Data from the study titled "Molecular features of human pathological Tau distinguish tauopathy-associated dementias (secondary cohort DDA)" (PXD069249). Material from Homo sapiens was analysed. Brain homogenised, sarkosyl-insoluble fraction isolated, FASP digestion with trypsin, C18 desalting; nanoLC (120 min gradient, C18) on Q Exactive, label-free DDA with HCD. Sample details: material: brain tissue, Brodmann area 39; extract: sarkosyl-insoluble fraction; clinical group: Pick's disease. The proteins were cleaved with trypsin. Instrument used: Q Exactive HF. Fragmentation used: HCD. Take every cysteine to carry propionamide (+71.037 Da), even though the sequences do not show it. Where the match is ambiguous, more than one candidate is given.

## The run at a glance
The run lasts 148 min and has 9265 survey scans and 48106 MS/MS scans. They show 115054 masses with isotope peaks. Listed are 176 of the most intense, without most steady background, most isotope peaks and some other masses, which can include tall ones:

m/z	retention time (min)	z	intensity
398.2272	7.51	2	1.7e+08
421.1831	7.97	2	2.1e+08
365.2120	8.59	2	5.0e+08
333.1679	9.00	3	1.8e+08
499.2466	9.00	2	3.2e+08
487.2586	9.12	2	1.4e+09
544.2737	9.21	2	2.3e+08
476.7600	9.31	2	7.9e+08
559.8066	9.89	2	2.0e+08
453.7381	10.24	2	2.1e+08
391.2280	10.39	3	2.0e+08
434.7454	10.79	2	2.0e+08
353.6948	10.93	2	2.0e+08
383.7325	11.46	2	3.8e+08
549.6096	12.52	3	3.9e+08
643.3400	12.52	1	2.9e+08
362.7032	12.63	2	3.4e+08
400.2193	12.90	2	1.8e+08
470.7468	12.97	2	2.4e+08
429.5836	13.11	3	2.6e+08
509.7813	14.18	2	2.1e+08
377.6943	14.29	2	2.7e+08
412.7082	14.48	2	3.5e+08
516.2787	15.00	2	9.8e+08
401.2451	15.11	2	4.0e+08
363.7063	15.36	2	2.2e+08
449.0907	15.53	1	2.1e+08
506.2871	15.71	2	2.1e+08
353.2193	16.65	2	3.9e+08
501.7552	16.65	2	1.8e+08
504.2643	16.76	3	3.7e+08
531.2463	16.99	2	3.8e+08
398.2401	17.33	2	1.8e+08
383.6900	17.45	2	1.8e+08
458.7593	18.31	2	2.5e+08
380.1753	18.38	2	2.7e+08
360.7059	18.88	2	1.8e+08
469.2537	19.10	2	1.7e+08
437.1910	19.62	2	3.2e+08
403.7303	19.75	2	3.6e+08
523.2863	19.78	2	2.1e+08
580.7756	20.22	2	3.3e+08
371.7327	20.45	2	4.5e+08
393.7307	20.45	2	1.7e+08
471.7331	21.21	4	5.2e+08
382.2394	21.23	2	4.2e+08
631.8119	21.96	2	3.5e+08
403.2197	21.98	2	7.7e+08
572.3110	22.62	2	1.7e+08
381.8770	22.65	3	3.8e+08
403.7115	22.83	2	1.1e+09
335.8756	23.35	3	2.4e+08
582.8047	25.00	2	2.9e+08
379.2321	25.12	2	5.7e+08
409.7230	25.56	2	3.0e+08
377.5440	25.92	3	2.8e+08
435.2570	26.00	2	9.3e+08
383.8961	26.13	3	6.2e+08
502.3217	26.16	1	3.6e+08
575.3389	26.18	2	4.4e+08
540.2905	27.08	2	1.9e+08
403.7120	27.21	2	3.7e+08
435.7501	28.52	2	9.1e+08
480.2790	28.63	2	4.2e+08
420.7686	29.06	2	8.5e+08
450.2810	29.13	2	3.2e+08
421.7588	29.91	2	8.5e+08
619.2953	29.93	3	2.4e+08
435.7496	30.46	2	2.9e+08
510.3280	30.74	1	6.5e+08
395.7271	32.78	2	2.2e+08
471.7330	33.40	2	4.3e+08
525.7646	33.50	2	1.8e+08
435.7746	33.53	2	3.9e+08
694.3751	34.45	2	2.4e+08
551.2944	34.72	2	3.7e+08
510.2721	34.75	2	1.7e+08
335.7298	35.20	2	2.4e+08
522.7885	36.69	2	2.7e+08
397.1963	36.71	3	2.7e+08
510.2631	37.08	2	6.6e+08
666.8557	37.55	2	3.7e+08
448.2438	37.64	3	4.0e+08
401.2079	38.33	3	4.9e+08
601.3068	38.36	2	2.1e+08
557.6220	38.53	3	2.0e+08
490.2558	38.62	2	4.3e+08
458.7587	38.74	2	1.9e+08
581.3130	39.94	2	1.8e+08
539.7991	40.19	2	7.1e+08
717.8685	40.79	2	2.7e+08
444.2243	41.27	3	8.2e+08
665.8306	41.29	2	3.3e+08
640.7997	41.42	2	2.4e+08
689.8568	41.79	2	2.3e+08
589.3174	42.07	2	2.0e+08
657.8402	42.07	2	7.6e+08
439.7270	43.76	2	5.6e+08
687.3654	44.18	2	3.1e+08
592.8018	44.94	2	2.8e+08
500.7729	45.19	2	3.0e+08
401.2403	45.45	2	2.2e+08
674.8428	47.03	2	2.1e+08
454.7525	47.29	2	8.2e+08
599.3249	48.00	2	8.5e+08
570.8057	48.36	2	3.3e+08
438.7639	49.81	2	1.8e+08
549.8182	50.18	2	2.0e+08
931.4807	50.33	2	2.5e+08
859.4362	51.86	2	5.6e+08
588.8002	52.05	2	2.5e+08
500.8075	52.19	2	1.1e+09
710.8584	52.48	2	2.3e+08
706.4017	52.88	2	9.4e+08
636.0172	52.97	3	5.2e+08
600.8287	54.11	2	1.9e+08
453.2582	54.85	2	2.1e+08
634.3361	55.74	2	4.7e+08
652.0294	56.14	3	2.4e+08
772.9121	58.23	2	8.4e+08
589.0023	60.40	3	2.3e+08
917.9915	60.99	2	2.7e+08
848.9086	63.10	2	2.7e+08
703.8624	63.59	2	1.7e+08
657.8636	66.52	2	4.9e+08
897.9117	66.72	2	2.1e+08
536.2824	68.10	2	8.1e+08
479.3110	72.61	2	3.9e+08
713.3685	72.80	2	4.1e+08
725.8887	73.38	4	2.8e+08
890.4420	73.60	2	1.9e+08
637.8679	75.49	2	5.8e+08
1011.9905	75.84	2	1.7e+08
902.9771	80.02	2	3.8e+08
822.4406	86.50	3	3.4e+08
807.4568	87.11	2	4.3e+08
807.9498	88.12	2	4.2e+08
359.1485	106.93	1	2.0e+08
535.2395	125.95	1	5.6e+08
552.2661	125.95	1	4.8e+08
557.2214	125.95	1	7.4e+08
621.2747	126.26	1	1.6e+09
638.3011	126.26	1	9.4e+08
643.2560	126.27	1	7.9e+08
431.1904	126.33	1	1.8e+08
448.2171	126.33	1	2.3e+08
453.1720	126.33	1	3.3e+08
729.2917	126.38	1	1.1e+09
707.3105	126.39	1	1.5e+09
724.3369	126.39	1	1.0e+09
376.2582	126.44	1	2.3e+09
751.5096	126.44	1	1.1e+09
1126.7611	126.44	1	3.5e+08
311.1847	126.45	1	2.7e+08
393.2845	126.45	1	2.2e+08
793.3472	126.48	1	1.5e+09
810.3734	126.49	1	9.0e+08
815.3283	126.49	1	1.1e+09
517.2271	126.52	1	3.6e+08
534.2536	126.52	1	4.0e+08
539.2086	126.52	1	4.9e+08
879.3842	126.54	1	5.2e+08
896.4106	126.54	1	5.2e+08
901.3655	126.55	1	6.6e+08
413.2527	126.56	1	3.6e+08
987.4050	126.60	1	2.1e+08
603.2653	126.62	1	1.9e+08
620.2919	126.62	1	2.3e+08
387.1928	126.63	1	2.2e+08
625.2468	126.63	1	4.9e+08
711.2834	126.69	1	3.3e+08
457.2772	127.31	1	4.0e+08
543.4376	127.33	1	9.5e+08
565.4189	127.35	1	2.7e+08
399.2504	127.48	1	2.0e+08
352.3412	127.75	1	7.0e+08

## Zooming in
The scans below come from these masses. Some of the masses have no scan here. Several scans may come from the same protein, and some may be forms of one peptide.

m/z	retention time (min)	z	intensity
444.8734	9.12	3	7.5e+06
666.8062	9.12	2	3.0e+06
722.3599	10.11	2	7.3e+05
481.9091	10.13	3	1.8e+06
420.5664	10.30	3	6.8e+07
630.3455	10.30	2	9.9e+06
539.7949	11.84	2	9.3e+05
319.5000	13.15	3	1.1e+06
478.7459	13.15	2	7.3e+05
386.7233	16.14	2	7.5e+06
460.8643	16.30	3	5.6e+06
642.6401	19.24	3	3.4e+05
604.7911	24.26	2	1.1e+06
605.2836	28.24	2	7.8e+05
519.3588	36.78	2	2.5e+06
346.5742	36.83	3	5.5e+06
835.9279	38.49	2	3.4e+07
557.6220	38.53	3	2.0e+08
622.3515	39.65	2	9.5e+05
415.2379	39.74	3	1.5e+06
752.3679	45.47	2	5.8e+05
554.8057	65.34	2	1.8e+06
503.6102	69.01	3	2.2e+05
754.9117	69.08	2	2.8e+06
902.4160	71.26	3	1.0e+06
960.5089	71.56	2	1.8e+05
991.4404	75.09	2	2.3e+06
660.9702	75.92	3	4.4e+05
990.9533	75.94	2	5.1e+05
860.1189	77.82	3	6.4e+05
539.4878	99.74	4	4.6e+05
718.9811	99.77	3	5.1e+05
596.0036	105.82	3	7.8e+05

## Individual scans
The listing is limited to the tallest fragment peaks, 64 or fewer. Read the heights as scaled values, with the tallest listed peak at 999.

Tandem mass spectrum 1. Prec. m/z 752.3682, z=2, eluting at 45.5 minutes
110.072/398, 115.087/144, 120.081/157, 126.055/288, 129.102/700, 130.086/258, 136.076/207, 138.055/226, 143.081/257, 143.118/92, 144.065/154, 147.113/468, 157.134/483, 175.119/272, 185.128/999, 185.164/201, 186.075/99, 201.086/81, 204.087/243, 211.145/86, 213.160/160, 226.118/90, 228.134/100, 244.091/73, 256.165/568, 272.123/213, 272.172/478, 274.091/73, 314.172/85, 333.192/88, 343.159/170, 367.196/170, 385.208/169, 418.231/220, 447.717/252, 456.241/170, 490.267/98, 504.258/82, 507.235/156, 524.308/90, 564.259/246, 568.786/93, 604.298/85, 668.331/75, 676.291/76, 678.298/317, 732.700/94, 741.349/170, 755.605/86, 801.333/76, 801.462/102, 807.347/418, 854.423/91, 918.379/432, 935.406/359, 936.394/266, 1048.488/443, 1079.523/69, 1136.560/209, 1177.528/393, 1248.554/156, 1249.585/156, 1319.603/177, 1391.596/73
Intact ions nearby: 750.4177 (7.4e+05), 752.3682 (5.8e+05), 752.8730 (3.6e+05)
Peak labels:
y1 147.113
y2 333.192
y3 507.235
y4 564.259
y5 678.298
y6 807.347
y7 935.406
y8 1048.488
y9 1177.528
y11 1319.603
b2 185.128
b3 256.165
b5 456.241
y1-H2O 129.102
y1-NH3 130.086
y7-NH3 918.379
a2 157.134
int AA-CO 115.087
int AA 143.081
int AE 201.086
int EN 244.091
int AAE 272.123
int AEL 314.172
int AAAE 343.159
int AAEL 385.208
Top candidate: LAAAELQENGCWK (99%)
From: Glucose 1,6-bisphosphate synthase (PGM2L1, Q6PCE3)

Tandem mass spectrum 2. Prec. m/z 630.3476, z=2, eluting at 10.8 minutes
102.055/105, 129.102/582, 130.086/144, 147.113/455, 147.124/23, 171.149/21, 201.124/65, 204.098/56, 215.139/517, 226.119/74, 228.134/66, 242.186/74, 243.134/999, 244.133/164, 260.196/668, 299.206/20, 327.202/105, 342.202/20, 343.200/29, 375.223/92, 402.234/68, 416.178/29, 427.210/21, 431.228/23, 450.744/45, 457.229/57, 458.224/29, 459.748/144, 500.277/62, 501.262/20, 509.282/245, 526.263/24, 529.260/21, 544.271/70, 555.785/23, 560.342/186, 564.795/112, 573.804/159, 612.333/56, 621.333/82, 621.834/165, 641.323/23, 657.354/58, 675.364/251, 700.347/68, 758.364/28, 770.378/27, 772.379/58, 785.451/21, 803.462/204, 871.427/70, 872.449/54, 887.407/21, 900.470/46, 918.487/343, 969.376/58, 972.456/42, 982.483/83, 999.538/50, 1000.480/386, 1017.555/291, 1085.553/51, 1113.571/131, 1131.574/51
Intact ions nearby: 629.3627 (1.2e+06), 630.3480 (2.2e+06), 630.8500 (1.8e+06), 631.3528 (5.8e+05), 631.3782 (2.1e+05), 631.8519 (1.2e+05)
Peak labels:
y1 147.113
y2 260.196
y3 375.223
y5 560.342
y6 675.364
y7 803.462
y7^2 402.234
y8 918.487
y8^2 459.748
y9 1017.555
y9^2 509.282
y10^2 573.804
b2 243.134
b3 342.202
b4 457.229
b6 700.347
b10 1113.571
y1-H2O 129.102
y1-NH3 130.086
y2-H2O 242.186
y6-H2O 657.354
y7-H2O 785.451
y8-H2O 900.470
y8-H2O^2 450.744
y9-H2O 999.538
y9-H2O^2 500.277
y10-H2O^2 564.795
b9-H2O 982.483
a2 215.139
precursor-H2O^2 621.333
precursor-NH3^2 621.834
int VDK 343.200
int DKN[+0.9840]G 416.178
int VDKN[+0.9840] 458.224
immonium E 102.055
Top candidate: IEVDKN[+0.9840]GKDLK (99%)
From: Versican core protein (VCAN, P13611)

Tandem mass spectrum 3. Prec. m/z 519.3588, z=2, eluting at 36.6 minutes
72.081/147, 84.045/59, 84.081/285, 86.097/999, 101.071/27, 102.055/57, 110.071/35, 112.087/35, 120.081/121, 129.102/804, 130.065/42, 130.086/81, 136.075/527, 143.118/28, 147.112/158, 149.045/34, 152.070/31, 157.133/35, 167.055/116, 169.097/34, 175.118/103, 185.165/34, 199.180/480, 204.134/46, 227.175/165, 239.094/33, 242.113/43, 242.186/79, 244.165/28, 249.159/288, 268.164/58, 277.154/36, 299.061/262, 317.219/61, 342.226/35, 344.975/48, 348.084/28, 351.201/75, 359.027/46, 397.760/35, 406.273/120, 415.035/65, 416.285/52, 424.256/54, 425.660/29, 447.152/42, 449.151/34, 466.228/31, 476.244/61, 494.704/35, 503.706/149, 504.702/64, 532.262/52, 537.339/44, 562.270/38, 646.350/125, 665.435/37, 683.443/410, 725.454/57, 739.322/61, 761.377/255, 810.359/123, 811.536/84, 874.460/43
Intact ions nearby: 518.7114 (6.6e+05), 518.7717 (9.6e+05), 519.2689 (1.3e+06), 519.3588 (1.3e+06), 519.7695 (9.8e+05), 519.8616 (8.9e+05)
Peak labels:
y1 147.112
y3 317.219
y4 416.285
y7 683.443
y7^2 342.226
y8 811.536
y8^2 406.273
b2 227.175
y1-H2O 129.102
y1-NH3 130.086
y2-H2O 242.186
y8-NH3^2 397.760
a2 199.180
int PAV 268.164
int PAVVG 424.256
int PAVVGI 537.339
immonium V 72.081
immonium K-NH3 84.081
immonium L/I 86.097
Top candidate: LLKPAVVGIK (99%)
From: Voltage-dependent calcium channel subunit alpha-2/delta-1 (CACNA2D1, P54289)
Probable second peptide in the scan: YLDGLTAER (2+, m/z 519.27): y1 175.118, b2 277.154, y4 476.244, y6 646.350, y7 761.377, y8 874.460

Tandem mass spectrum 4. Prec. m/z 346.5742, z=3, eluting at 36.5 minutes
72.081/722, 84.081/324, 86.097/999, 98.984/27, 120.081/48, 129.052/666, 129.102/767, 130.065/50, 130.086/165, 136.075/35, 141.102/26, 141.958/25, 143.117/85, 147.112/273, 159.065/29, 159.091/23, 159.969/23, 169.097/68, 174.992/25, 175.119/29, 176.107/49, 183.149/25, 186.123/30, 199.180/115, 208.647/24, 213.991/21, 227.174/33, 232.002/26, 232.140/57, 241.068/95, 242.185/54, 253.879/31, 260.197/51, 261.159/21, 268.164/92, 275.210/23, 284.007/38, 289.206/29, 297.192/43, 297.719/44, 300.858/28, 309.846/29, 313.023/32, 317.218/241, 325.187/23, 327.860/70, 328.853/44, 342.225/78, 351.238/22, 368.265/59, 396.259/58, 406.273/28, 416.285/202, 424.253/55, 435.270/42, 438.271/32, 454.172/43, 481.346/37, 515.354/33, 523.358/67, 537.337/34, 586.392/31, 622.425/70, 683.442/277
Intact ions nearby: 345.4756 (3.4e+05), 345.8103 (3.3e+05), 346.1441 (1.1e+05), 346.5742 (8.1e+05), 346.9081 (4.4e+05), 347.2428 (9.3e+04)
The same neutral mass as scan 3, at another charge and at about the same time. Recurring here: scan 3's b2, y1, y3, y4, y7, y7^2 and y8^2.
Peak labels:
y1 147.112
y2 260.197
y3 317.218
y4 416.285
y4^2 208.647
y5 515.354
y6 586.392
y7 683.442
y7^2 342.225
y8^2 406.273
b2 227.174
b5 523.358
b6 622.425
y1-H2O 129.102
y1-NH3 130.086
y2-H2O 242.185
a2 199.180
int PA-CO 141.102
int PA 169.097
int PAV 268.164
int KPA 297.192
int KPAV 396.259
int PAVVG 424.253
int PAVVGI 537.337
immonium V 72.081
immonium K-NH3 84.081
immonium L/I 86.097
Top candidate: LLKPAVVGIK (99%)
From: Voltage-dependent calcium channel subunit alpha-2/delta-1 (CACNA2D1, P54289)

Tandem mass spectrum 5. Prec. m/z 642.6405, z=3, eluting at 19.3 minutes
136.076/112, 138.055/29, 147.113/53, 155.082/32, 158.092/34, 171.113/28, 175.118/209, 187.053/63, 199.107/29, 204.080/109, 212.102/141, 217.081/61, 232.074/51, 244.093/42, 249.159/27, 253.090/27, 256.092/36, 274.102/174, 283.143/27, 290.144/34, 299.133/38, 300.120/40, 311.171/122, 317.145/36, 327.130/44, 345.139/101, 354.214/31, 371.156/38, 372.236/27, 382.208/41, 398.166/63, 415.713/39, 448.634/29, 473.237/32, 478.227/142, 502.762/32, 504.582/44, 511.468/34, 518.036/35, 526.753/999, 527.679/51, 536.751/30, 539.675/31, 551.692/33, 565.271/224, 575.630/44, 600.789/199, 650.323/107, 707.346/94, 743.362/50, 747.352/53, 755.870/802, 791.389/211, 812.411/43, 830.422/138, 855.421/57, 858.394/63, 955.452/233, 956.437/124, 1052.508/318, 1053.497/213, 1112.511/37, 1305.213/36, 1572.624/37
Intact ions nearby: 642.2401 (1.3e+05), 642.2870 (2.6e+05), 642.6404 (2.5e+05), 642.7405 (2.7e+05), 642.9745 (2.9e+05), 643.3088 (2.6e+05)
Peak labels:
y1 175.118
y2 290.144
y9 830.422
y9^2 415.713
y12^2 565.271
y13^2 600.789
y14^2 650.323
y15^2 707.346
y16^2 755.870
y17^2 791.389
y19^2 855.421
b2 217.081
b3 274.102
b4 345.139
y1-NH3 158.092
y12-NH3 1112.511
y16-NH3^2 747.352
b3-H2O 256.092
b4-H2O 327.130
b5-H2O 398.166
a4 317.145
int VA 171.113
int PN 212.102
int DGA 244.093
int PSD 300.120
int PNV 311.171
int APSD 371.156
int APNV 382.208
Top candidate: TDGAAPNVAPSDVGGGGGRN[+0.9840]R (98%)
From: Contactin-1 (CNTN1, Q12860)

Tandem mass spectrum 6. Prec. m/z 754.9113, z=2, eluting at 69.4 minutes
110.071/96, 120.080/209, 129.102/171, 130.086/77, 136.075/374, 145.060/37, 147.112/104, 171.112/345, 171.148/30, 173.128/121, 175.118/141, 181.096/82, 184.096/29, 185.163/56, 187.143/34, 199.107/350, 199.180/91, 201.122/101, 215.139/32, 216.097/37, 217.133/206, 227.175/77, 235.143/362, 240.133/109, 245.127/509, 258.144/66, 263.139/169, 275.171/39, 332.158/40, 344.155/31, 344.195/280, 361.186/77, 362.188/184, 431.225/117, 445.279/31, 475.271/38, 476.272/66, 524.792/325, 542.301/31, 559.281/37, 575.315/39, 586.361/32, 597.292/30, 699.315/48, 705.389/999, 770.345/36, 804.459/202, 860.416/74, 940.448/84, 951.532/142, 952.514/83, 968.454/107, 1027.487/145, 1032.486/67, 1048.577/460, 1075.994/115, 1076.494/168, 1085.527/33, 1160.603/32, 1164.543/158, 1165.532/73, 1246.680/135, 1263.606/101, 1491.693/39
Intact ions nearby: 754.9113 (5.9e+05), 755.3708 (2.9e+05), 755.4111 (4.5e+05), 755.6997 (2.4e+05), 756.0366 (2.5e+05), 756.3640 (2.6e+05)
Peak labels:
y1 147.112
y2 275.171
y4 445.279
y6 705.389
y7 804.459
y8 951.532
y8^2 476.272
y9 1048.577
y9^2 524.792
y10^2 575.315
y11 1246.680
b2 263.139
y1-H2O 129.102
y1-NH3 130.086
y2-NH3 258.144
b2-H2O 245.127
a2 235.143
int AV 171.112
int PT-H2O 181.096
int PT 199.107
int PYA 332.158
int PFV 344.195
int VPYA 431.225
immonium F 120.080
immonium Y 136.075
Top candidate: YVPTPFVPYAVQK (99%)
From: Glucose 1,6-bisphosphate synthase (PGM2L1, Q6PCE3)

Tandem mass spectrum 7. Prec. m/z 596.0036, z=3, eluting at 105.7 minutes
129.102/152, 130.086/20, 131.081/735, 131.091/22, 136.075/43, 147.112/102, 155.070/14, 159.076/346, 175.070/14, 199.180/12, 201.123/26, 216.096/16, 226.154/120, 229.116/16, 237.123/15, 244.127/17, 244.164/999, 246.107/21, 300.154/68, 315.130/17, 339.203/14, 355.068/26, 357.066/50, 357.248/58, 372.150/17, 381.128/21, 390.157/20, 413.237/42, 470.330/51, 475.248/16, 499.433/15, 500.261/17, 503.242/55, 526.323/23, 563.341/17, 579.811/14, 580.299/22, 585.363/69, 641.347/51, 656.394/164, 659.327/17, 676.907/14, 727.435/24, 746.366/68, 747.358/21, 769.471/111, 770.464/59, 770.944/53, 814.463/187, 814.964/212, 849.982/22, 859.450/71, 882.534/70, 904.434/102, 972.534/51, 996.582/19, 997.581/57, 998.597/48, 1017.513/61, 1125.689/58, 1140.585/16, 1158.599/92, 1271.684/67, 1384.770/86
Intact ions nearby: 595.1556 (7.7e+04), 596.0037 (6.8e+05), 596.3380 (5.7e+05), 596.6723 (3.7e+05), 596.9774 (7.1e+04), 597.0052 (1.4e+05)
Peak labels:
y1 147.112
y2 244.164
y3 357.248
y4 470.330
y5 585.363
y6 656.394
y7 769.471
y9 997.581
y10 1125.689
y10^2 563.341
y12^2 676.907
y13^2 727.435
y14^2 770.944
y15^2 814.463
y16^2 849.982
b2 159.076
b3 246.107
b9 904.434
b10 1017.513
y1-H2O 129.102
y1-NH3 130.086
y2-H2O 226.154
b4-H2O 315.130
b10-H2O^2 500.261
a2 131.081
int SS 175.070
int DI-CO 201.123
int TN 216.096
int DI 229.116
int KD 244.127
int LAD 300.154
int SSTN 390.157
int DILA 413.237
y15^2 M+1 814.964
Top candidate: SASSTNLKDILADLIPK (99%)
From: Citrate synthase, mitochondrial (CS, O75390)

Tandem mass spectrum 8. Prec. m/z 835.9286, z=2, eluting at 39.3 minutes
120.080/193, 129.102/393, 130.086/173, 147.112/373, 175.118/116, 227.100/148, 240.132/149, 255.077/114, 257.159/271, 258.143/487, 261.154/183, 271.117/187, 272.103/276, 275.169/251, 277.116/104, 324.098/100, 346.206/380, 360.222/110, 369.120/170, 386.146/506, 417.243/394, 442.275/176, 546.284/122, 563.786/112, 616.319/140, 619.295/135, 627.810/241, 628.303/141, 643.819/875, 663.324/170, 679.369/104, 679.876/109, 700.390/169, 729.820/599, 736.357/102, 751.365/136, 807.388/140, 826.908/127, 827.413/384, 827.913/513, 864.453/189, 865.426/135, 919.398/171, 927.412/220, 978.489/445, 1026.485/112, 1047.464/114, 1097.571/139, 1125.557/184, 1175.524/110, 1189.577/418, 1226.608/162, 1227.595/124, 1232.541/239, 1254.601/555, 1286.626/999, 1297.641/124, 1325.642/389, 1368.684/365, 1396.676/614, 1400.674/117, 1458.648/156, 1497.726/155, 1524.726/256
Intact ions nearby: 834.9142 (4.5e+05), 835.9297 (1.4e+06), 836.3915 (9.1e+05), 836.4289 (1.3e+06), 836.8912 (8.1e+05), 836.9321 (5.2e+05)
Peak labels:
y1 147.112
y2 275.169
y3 346.206
y4 417.243
y5 546.284
y7 807.388
b7 751.365
b8 864.453
b9 978.489
b10 1125.557
b11 1254.601
b11^2 627.810
b12 1325.642
b12^2 663.324
b13 1396.676
b14 1524.726
y1-H2O 129.102
y1-NH3 130.086
y2-H2O 257.159
y2-NH3 258.143
b11-NH3^2 619.295
a10 1097.571
a11 1226.608
a12 1297.641
a13 1368.684
precursor-H2O^2 826.908
precursor-NH3^2 827.413
immonium F 120.080
precursor-NH3^2 M+1 827.913
Top candidate: AATSRYTLNFEAAQK (99%)
From: Versican core protein (VCAN, P13611)

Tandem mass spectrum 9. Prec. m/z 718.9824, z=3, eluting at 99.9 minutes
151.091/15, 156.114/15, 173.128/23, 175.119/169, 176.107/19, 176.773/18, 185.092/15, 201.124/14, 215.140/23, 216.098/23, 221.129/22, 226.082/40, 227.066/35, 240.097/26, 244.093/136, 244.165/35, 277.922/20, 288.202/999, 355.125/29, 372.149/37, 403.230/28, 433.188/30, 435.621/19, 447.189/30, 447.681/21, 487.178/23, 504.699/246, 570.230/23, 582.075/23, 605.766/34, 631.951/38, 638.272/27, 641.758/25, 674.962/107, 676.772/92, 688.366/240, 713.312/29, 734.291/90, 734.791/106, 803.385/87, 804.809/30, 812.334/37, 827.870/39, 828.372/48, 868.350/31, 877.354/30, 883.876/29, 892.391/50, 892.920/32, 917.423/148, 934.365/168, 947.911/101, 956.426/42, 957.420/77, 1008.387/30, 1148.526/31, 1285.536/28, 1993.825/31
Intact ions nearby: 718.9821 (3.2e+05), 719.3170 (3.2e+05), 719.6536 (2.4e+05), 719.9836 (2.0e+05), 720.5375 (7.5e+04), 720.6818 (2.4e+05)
Peak labels:
y1 175.119
y2 288.202
y3 403.230
y6 688.366
y7 803.385
y8 917.423
y16^2 892.391
y17^2 956.426
b2 244.093
b3 372.149
b9 1008.387
y16-NH3^2 883.876
y17-NH3^2 947.911
b2-H2O 226.082
b2-NH3 227.066
b3-NH3 355.125
a2 216.098
precursor-NH3^3 713.312
Top candidate: DQQEAALVDMVNDGVEDLR + a calcium ion in place of two protons (+37.947 Da) (site open) (90%)
From: Glutathione S-transferase P (GSTP1, P09211)

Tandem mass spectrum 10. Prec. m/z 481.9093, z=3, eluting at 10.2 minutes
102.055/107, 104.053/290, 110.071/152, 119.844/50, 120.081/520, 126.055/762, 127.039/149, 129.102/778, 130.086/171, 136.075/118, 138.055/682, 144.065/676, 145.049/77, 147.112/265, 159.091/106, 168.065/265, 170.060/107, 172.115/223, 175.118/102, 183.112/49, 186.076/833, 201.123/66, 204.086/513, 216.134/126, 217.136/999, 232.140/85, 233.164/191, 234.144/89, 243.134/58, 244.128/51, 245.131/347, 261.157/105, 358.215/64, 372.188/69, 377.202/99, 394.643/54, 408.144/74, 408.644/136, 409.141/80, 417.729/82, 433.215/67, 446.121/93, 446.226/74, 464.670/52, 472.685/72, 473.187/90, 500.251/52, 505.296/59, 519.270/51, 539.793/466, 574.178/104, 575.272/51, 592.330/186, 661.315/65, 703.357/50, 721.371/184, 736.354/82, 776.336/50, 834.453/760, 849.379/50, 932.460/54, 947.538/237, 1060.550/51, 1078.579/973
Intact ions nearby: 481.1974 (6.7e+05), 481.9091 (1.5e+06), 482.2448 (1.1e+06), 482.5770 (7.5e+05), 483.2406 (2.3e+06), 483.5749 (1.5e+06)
Peak labels:
y1 147.112
y3 377.202
y4 505.296
y5 592.330
y6 721.371
y7 834.453
y7^2 417.729
y8 947.538
b2 245.131
b3 358.215
y1-H2O 129.102
y1-NH3 130.086
y6-H2O 703.357
a2 217.136
HexNAc fragment 138.055
HexNAc fragment 144.065
HexNAc-2H2O 168.065
HexNAc-H2O 186.076
HexNAc 204.086
Y0^2 539.793
Y0 1078.579
int SK 216.134
int LE 243.134
int ESKT 446.226
immonium E 102.055
immonium M 104.053
Top candidate: MILESKTEK with O-linked sugar of composition HexNAc1Hex1 (+365.132 Da); the site is not settled (90%)
From: Versican core protein (VCAN, P13611)

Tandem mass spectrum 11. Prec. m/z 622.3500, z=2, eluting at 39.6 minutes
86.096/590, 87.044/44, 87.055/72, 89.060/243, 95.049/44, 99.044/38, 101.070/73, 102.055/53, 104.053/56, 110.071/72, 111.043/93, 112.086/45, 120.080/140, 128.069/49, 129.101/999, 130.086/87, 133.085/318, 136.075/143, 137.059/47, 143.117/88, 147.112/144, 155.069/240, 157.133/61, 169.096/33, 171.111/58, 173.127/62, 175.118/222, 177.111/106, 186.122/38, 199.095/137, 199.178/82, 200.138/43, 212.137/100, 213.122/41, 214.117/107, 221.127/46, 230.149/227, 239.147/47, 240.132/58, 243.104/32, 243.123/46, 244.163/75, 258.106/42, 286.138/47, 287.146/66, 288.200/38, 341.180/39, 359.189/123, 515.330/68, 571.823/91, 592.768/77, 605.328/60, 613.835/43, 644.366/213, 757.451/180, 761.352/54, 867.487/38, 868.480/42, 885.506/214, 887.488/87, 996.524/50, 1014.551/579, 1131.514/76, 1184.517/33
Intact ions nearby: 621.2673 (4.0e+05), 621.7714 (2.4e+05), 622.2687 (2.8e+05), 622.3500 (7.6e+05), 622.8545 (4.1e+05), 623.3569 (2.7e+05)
Peak labels:
y1 175.118
y2 288.200
y4 515.330
y5 644.366
y6 757.451
y7 885.506
y8 1014.551
y9^2 571.823
b2 230.149
b3 359.189
y7-H2O 867.487
y7-NH3 868.480
b2-H2O 212.137
b2-NH3 213.122
b3-H2O 341.180
precursor-NH3^2 613.835
immonium L/I 86.096
immonium N 87.055
immonium Q 101.070
immonium E 102.055
immonium R-NH3 112.086
Top candidate: TKEQIENLLR (90%)
From: Glucose 1,6-bisphosphate synthase (PGM2L1, Q6PCE3)

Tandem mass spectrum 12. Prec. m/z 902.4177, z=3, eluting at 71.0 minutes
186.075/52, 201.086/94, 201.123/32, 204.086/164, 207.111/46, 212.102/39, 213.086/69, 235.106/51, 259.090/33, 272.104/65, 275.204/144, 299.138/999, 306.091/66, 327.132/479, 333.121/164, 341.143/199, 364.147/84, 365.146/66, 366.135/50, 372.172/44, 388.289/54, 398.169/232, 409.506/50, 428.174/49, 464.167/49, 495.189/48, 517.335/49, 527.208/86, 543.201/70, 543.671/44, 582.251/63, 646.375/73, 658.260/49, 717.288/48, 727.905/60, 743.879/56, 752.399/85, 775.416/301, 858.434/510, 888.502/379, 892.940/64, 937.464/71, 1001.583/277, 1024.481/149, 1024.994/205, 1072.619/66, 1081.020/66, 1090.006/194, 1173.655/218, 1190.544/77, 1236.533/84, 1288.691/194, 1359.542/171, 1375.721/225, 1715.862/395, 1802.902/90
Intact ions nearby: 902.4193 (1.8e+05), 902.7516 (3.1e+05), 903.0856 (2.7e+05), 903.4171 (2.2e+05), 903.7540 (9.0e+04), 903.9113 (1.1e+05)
Peak labels:
y2 275.204
y3 388.289
y4 517.335
y5 646.375
y6 775.416
y7 888.502
y8 1001.583
y9 1072.619
y10 1173.655
y11 1288.691
y12 1375.721
y13^2 752.399
y15 1715.862
y15^2 858.434
y16 1802.902
y17^2 937.464
y18^2 1024.481
y19^2 1090.006
b2 327.132
b3 398.169
b4 527.208
b5 658.260
y13-NH3^2 743.879
y16-H2O^2 892.940
y19-H2O^2 1081.020
a2 299.138
int AE 201.086
int YA-CO 207.111
int PD 213.086
int YA 235.106
int EE 259.090
int MC 306.091
int CAS 333.121
int PDQ 341.143
int YAE 364.147
int LEE 372.172
int SPDQ 428.174
int YAEM 495.189
int PDQSD 543.201
Top candidate: YYAEMCASPDQSDTALLEEELKK (99%)
From: Glucose 1,6-bisphosphate synthase (PGM2L1, Q6PCE3)

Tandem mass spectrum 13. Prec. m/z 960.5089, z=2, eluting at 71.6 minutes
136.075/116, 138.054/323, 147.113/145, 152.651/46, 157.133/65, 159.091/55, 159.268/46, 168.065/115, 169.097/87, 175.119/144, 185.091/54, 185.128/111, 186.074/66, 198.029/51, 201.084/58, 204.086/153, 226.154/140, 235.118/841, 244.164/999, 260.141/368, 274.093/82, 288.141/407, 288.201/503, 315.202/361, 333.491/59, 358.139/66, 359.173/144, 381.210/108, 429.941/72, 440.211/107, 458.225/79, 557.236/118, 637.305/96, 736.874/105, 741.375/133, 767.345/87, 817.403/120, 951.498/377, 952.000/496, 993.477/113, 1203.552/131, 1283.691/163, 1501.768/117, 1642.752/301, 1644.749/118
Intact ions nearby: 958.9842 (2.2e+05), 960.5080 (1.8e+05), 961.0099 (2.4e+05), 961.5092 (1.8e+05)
Peak labels:
y1 147.113
y2 244.164
y3 315.202
y12 1283.691
y14 1501.768
b2 235.118
b6 637.305
b9 993.477
y2-H2O 226.154
b3-H2O 288.141
precursor-H2O^2 951.498
precursor-NH3^2 952.000
int AL-CO 157.133
int PA 169.097
int AL 185.128
int PMQAE 557.236
Top candidate: HPALSMPMQAEVTLVAPK (90%)
From: Immunoglobulin superfamily member 21 (IGSF21, Q96ID5)

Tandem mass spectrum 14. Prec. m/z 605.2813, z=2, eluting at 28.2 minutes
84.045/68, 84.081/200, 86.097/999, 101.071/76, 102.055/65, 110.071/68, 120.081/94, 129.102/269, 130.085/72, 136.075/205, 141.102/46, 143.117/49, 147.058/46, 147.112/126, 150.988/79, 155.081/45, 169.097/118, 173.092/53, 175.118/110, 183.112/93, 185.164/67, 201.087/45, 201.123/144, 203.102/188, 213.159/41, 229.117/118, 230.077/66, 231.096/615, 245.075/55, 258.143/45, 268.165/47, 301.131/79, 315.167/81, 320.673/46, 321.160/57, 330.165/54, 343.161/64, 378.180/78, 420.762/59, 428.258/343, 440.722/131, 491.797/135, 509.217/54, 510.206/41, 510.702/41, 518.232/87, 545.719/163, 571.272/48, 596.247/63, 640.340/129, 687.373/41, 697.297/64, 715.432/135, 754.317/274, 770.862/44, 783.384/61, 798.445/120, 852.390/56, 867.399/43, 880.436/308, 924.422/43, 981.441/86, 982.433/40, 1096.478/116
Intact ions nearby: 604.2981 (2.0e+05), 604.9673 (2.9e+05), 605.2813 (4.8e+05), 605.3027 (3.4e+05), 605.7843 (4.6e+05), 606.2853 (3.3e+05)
Peak labels:
y1 147.112
y2 321.160
y3 378.180
y4 509.217
y5 596.247
y6 697.297
y7 754.317
y8 867.399
y9 924.422
y10 981.441
y11 1096.478
b2 229.117
b4 343.161
y1-H2O 129.102
y1-NH3 130.085
a2 201.123
a3 258.143
a4 315.167
int N[+0.9840]GG 230.077
immonium K-NH3 84.081
immonium L/I 86.097
Top candidate: LN[+0.9840]GGLGTSMGCK (99%)
From: UTP--glucose-1-phosphate uridylyltransferase (UGP2, Q16851)

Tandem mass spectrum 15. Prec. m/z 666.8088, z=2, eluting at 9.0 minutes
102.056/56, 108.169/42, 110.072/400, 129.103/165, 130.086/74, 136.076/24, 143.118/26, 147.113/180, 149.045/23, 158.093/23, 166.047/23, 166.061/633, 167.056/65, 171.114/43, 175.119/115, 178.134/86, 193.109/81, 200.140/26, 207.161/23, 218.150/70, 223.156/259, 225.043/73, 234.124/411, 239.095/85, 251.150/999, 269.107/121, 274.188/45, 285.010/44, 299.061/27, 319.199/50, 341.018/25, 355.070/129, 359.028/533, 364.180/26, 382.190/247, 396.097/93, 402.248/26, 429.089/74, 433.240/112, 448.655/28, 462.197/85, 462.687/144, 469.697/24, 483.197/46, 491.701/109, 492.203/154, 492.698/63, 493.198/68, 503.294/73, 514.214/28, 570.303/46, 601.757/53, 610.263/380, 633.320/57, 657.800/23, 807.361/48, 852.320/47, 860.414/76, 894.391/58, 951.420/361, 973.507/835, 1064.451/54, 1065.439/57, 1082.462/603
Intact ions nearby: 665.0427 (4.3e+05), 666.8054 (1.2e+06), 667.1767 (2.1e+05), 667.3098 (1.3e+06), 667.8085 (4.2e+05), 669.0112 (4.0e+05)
Peak labels:
y1 147.113
y2 218.150
y3 319.199
y4 433.240
y6 633.320
y7 807.361
y8 894.391
y9 951.420
y10 1082.462
y11^2 610.263
b2 251.150
b3 382.190
y1-H2O 129.103
y1-NH3 130.086
y2-H2O 200.140
y10-H2O 1064.451
y10-NH3 1065.439
b3-H2O 364.180
a2 223.156
precursor-H2O^2 657.800
int HM 269.107
immonium E 102.056
immonium H 110.072
Top candidate: IHMGSCAENTAK (99%)
From: Acetyl-CoA acetyltransferase, mitochondrial (ACAT1, P24752)

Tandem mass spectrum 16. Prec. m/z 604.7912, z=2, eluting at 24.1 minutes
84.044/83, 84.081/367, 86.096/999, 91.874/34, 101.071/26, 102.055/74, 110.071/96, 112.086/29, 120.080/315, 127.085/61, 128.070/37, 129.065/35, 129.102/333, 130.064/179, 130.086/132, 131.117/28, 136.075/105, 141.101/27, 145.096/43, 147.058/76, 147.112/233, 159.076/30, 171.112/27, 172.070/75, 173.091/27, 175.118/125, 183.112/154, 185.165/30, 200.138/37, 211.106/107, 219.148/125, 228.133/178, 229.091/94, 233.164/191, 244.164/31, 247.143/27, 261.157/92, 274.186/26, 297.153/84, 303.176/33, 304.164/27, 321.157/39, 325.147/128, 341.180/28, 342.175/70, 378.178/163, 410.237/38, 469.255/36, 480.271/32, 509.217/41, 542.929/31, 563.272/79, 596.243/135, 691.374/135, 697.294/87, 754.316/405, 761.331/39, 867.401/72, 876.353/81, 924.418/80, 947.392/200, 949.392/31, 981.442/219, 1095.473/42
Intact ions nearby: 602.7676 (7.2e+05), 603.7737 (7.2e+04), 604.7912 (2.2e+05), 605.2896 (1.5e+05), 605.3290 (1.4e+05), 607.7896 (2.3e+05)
Against scan 14, the neutral mass is about 0.98 Da lighter. Recurring here: that scan's y3, y4, y5, y6, y7, y8, y9 and y10. Shifted by that mass: scan 14's b2 to 228.133, b4 to 342.175.
Peak labels:
y1 147.112
y2 321.157
y3 378.178
y4 509.217
y5 596.243
y6 697.294
y7 754.316
y8 867.401
y9 924.418
y10 981.442
y11 1095.473
b2 228.133
b4 342.175
y1-H2O 129.102
y1-NH3 130.086
b2-NH3 211.106
b4-NH3 325.147
a2 200.138
int GT 159.076
int GL 171.112
int NG 172.070
int NGG 229.091
immonium K-NH3 84.081
immonium L/I 86.096
Top candidate: LNGGLGTSMGCK (99%)
From: UTP--glucose-1-phosphate uridylyltransferase (UGP2, Q16851)

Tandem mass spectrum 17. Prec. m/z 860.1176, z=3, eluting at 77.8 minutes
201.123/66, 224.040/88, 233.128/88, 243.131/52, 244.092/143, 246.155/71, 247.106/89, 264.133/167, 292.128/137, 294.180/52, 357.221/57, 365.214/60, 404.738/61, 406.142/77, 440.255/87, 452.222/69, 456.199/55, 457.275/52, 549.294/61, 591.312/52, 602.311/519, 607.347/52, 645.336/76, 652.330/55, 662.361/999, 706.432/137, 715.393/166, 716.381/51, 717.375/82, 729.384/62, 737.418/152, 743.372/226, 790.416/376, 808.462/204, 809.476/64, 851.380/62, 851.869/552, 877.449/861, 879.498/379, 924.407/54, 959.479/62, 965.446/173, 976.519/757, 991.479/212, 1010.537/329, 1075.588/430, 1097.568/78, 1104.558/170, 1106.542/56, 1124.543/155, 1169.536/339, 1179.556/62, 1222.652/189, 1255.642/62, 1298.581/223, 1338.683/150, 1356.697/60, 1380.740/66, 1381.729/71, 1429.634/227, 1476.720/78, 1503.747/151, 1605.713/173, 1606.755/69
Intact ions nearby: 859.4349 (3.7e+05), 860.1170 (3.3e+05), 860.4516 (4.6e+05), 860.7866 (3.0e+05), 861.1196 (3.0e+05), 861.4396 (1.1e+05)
Peak labels:
y3 452.222
y5 662.361
y6 790.416
y7 877.449
y8 976.519
y9 1075.588
y10 1222.652
y12 1380.740
b2 201.123
b3 357.221
b7 737.418
b8 808.462
b8^2 404.738
b9 879.498
b9^2 440.255
b10 1010.537
b11 1097.568
b11^2 549.294
b13 1255.642
b14 1356.697
b15 1503.747
y5-NH3 645.336
y8-NH3 959.479
b12-NH3^2 591.312
b14-H2O 1338.683
b15-H2O^2 743.372
Top candidate: SLRPSPVAAMSTGTFVVSQPLNYR (99%)
From: Isoform 3 of 4-trimethylaminobutyraldehyde dehydrogenase (ALDH9A1, P49189-3)

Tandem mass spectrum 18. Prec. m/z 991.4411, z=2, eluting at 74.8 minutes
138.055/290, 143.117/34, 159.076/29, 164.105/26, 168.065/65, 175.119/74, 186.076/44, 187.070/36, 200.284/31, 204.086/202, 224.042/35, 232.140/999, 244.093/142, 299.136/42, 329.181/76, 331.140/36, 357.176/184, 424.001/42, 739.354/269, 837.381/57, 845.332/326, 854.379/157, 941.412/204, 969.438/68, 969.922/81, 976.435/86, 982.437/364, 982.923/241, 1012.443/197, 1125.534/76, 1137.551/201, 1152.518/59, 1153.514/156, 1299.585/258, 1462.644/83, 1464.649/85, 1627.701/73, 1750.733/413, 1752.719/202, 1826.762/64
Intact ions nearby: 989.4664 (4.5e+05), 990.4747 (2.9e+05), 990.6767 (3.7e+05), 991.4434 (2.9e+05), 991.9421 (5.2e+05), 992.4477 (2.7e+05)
Peak labels:
y1 175.119
y6 739.354
y7 854.379
y8 941.412
y9 1012.443
y10 1125.534
y11 1299.585
y12 1462.644
b2 187.070
b3 244.093
b4 357.176
a2 159.076
a4 329.181
precursor-H2O^2 982.437
precursor-NH3^2 982.923
Top candidate: DAGIYYCLASN[+0.9840]NYGMVR (98%)
From: Contactin-1 (CNTN1, Q12860)

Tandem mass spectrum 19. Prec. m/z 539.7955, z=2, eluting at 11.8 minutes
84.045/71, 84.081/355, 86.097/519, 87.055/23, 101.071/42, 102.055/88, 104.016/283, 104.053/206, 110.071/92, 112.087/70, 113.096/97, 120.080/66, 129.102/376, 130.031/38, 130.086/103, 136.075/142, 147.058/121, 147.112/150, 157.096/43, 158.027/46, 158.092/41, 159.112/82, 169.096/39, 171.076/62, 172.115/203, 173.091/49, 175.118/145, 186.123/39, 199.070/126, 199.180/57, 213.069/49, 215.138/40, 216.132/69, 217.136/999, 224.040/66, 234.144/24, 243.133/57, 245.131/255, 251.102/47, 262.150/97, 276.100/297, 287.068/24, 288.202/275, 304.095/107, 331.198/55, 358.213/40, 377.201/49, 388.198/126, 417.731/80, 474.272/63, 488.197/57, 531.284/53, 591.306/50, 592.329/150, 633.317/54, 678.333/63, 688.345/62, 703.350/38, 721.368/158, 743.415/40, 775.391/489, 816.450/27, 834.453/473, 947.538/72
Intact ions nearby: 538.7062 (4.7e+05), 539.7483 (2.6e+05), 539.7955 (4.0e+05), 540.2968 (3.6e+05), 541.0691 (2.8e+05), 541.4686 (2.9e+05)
Peak labels:
y1 147.112
y3 377.201
y5 592.329
y6 721.368
y7 834.453
y7^2 417.731
y8 947.538
y8^2 474.272
b2 245.131
b3 358.213
y1-H2O 129.102
y1-NH3 130.086
y7-H2O 816.450
a2 217.136
precursor-NH3^2 531.284
int LE-CO 215.138
int SK 216.132
int LE 243.133
immonium E-H2O 84.045
immonium K-NH3 84.081
immonium L/I 86.097
immonium E 102.055
immonium M 104.053
Top candidate: MILESKTEK (99%)
From: Versican core protein (VCAN, P13611)

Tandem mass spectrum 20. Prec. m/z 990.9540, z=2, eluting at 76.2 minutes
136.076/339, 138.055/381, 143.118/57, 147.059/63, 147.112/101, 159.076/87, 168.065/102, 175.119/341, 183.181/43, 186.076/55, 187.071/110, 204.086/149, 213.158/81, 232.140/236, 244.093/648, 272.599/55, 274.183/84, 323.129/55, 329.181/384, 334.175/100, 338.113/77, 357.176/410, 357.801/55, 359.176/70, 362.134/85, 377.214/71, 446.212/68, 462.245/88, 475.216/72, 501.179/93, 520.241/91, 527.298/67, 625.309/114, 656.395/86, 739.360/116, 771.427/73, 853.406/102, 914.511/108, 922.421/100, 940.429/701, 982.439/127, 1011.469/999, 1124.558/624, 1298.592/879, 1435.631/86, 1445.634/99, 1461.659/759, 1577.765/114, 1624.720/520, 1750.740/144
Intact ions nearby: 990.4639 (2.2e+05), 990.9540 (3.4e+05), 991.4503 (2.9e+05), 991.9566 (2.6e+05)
Compared with scan 18, this peptide measures about 0.97 Da lighter. Recurring here: that scan's b2, b3, b4, y1 and y6. Moved by the same mass: that scan's y7 to 853.406, y8 to 940.429, y9 to 1011.469, y10 to 1124.558, y11 to 1298.592.
Peak labels:
y1 175.119
y2 274.183
y4 462.245
y5 625.309
y6 739.360
y7 853.406
y8 940.429
y9 1011.469
y10 1124.558
y11 1298.592
y12 1461.659
y13 1624.720
b2 187.071
b3 244.093
b4 357.176
b5 520.241
y8-H2O 922.421
a2 159.076
a4 329.181
precursor-NH3^2 982.439
int GIY 334.175
int CLA 359.176
int YYC 501.179
immonium Y 136.076
Top candidate: DAGIYYCLASNNYGMVR (99%)
From: Contactin-1 (CNTN1, Q12860)

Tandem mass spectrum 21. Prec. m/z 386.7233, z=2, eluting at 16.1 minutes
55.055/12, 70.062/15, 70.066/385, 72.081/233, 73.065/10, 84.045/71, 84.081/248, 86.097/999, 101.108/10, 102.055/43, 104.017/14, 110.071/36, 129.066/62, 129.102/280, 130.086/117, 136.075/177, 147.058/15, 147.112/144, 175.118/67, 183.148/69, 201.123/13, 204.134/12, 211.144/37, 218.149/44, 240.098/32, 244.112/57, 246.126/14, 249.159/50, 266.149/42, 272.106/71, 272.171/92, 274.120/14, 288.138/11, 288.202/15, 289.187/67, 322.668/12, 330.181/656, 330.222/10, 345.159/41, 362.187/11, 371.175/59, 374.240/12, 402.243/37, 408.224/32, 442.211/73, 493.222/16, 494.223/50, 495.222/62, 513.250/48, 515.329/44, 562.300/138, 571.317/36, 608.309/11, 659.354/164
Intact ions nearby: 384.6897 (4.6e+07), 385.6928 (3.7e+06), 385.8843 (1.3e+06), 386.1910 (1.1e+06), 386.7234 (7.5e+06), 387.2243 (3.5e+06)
Peak labels:
y1 147.112
y2 218.149
y3 289.187
y5 562.300
y6 659.354
y6^2 330.181
b2 211.144
y1-H2O 129.102
y1-NH3 130.086
y2-NH3 201.123
a2 183.148
int PC-CO 244.112
int CV-CO 246.126
int PC 272.106
int CV 274.120
int CVA 345.159
int PCV 371.175
int PCVA 442.211
int PCVAA 513.250
immonium P 70.066
immonium V 72.081
immonium K-NH3 84.081
immonium L/I 86.097
immonium K 101.108
Top candidate: LPCVAAK (95%)
From: Citrate synthase, mitochondrial (CS, O75390)

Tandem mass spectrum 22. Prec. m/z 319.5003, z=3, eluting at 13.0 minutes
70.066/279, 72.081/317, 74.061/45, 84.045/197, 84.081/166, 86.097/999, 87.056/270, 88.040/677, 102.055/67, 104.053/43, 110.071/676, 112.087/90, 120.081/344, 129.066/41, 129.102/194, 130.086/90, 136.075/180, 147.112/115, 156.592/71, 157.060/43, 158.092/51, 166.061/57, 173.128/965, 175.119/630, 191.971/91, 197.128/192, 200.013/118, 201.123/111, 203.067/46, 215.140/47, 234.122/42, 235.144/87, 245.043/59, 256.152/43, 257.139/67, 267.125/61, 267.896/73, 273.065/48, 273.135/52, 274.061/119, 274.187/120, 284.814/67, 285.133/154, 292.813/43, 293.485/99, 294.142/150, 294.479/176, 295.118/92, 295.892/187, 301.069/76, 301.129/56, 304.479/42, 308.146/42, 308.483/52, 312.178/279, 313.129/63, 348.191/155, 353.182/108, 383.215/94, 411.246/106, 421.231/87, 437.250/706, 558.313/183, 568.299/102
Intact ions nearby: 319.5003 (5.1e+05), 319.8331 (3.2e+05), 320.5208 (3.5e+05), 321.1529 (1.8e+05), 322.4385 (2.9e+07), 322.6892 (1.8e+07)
Peak labels:
y1 175.119
y2 312.178
y2^2 156.592
y3 411.246
y4 558.313
y5^2 348.191
y1-NH3 158.092
a1 87.056
a2 234.122
immonium V 72.081
immonium H 110.071
immonium R-NH3 112.087
immonium F 120.081
Top candidate: NFHFVHR (99%)
From: Delta-1-pyrroline-5-carboxylate dehydrogenase, mitochondrial (ALDH4A1, P30038)

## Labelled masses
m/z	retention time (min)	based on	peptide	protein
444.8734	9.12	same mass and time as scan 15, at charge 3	IHMGSCAENTAK	ACAT1
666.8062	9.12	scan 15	IHMGSCAENTAK	ACAT1
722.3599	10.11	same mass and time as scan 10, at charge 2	MILESKTEK with O-linked sugar of composition HexNAc1Hex1 (+365.132 Da) (unlocalised)	VCAN
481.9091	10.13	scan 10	MILESKTEK + O-linked sugar of composition HexNAc1Hex1 (+365.132 Da) (site open)	VCAN
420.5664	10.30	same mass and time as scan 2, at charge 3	IEVDKN[+0.9840]GKDLK	VCAN
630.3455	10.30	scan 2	IEVDKN[+0.9840]GKDLK	VCAN
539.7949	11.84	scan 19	MILESKTEK	VCAN
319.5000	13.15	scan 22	NFHFVHR	ALDH4A1
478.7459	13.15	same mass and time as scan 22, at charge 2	NFHFVHR	ALDH4A1
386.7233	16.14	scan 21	LPCVAAK	CS
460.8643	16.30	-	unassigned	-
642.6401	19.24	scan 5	TDGAAPNVAPSDVGGGGGRN[+0.9840]R	CNTN1
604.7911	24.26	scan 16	LNGGLGTSMGCK	UGP2
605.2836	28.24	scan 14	LN[+0.9840]GGLGTSMGCK	UGP2
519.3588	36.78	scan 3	LLKPAVVGIK	CACNA2D1
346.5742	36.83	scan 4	LLKPAVVGIK	CACNA2D1
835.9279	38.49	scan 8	AATSRYTLNFEAAQK	VCAN
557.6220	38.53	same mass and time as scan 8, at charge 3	AATSRYTLNFEAAQK	VCAN
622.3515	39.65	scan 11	TKEQIENLLR	PGM2L1
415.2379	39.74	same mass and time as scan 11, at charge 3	TKEQIENLLR	PGM2L1
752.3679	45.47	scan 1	LAAAELQENGCWK	PGM2L1
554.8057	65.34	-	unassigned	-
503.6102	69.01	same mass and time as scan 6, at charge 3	YVPTPFVPYAVQK	PGM2L1
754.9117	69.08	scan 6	YVPTPFVPYAVQK	PGM2L1
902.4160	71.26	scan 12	YYAEMCASPDQSDTALLEEELKK	PGM2L1
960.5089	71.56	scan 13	HPALSMPMQAEVTLVAPK	IGSF21
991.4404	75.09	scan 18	DAGIYYCLASN[+0.9840]NYGMVR	CNTN1
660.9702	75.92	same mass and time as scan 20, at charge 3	DAGIYYCLASNNYGMVR	CNTN1
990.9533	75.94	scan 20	DAGIYYCLASNNYGMVR	CNTN1
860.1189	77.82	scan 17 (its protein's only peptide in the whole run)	SLRPSPVAAMSTGTFVVSQPLNYR	ALDH9A1 (rests on one peptide)
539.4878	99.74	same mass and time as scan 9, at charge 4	DQQEAALVDMVNDGVEDLR + a calcium ion in place of two protons (+37.947 Da) (site open)	GSTP1
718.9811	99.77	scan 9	DQQEAALVDMVNDGVEDLR + a calcium ion in place of two protons (+37.947 Da) (site open)	GSTP1
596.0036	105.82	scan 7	SASSTNLKDILADLIPK	CS

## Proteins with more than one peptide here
- Scans 1, 6, 11 and 12: 4 peptides of Glucose 1,6-bisphosphate synthase (PGM2L1, Q6PCE3). These scans cover residues 41-50, 151-163, 338-350 and 578-600 of its 622 residues.
- Scans 2, 8, 10 and 19: 3 peptides of Versican core protein (VCAN, P13611). These scans cover residues 69-79, 156-170 and 525-533 of its 3396 residues.
- Scans 5, 18 and 20: 2 peptides of Contactin-1 (CNTN1, Q12860). These scans cover residues 108-124 and 701-721 of its 1018 residues.
- Scans 7 and 21: 2 peptides of Citrate synthase, mitochondrial (CS, O75390). These scans cover residues 27-43 and 209-215 of its 466 residues.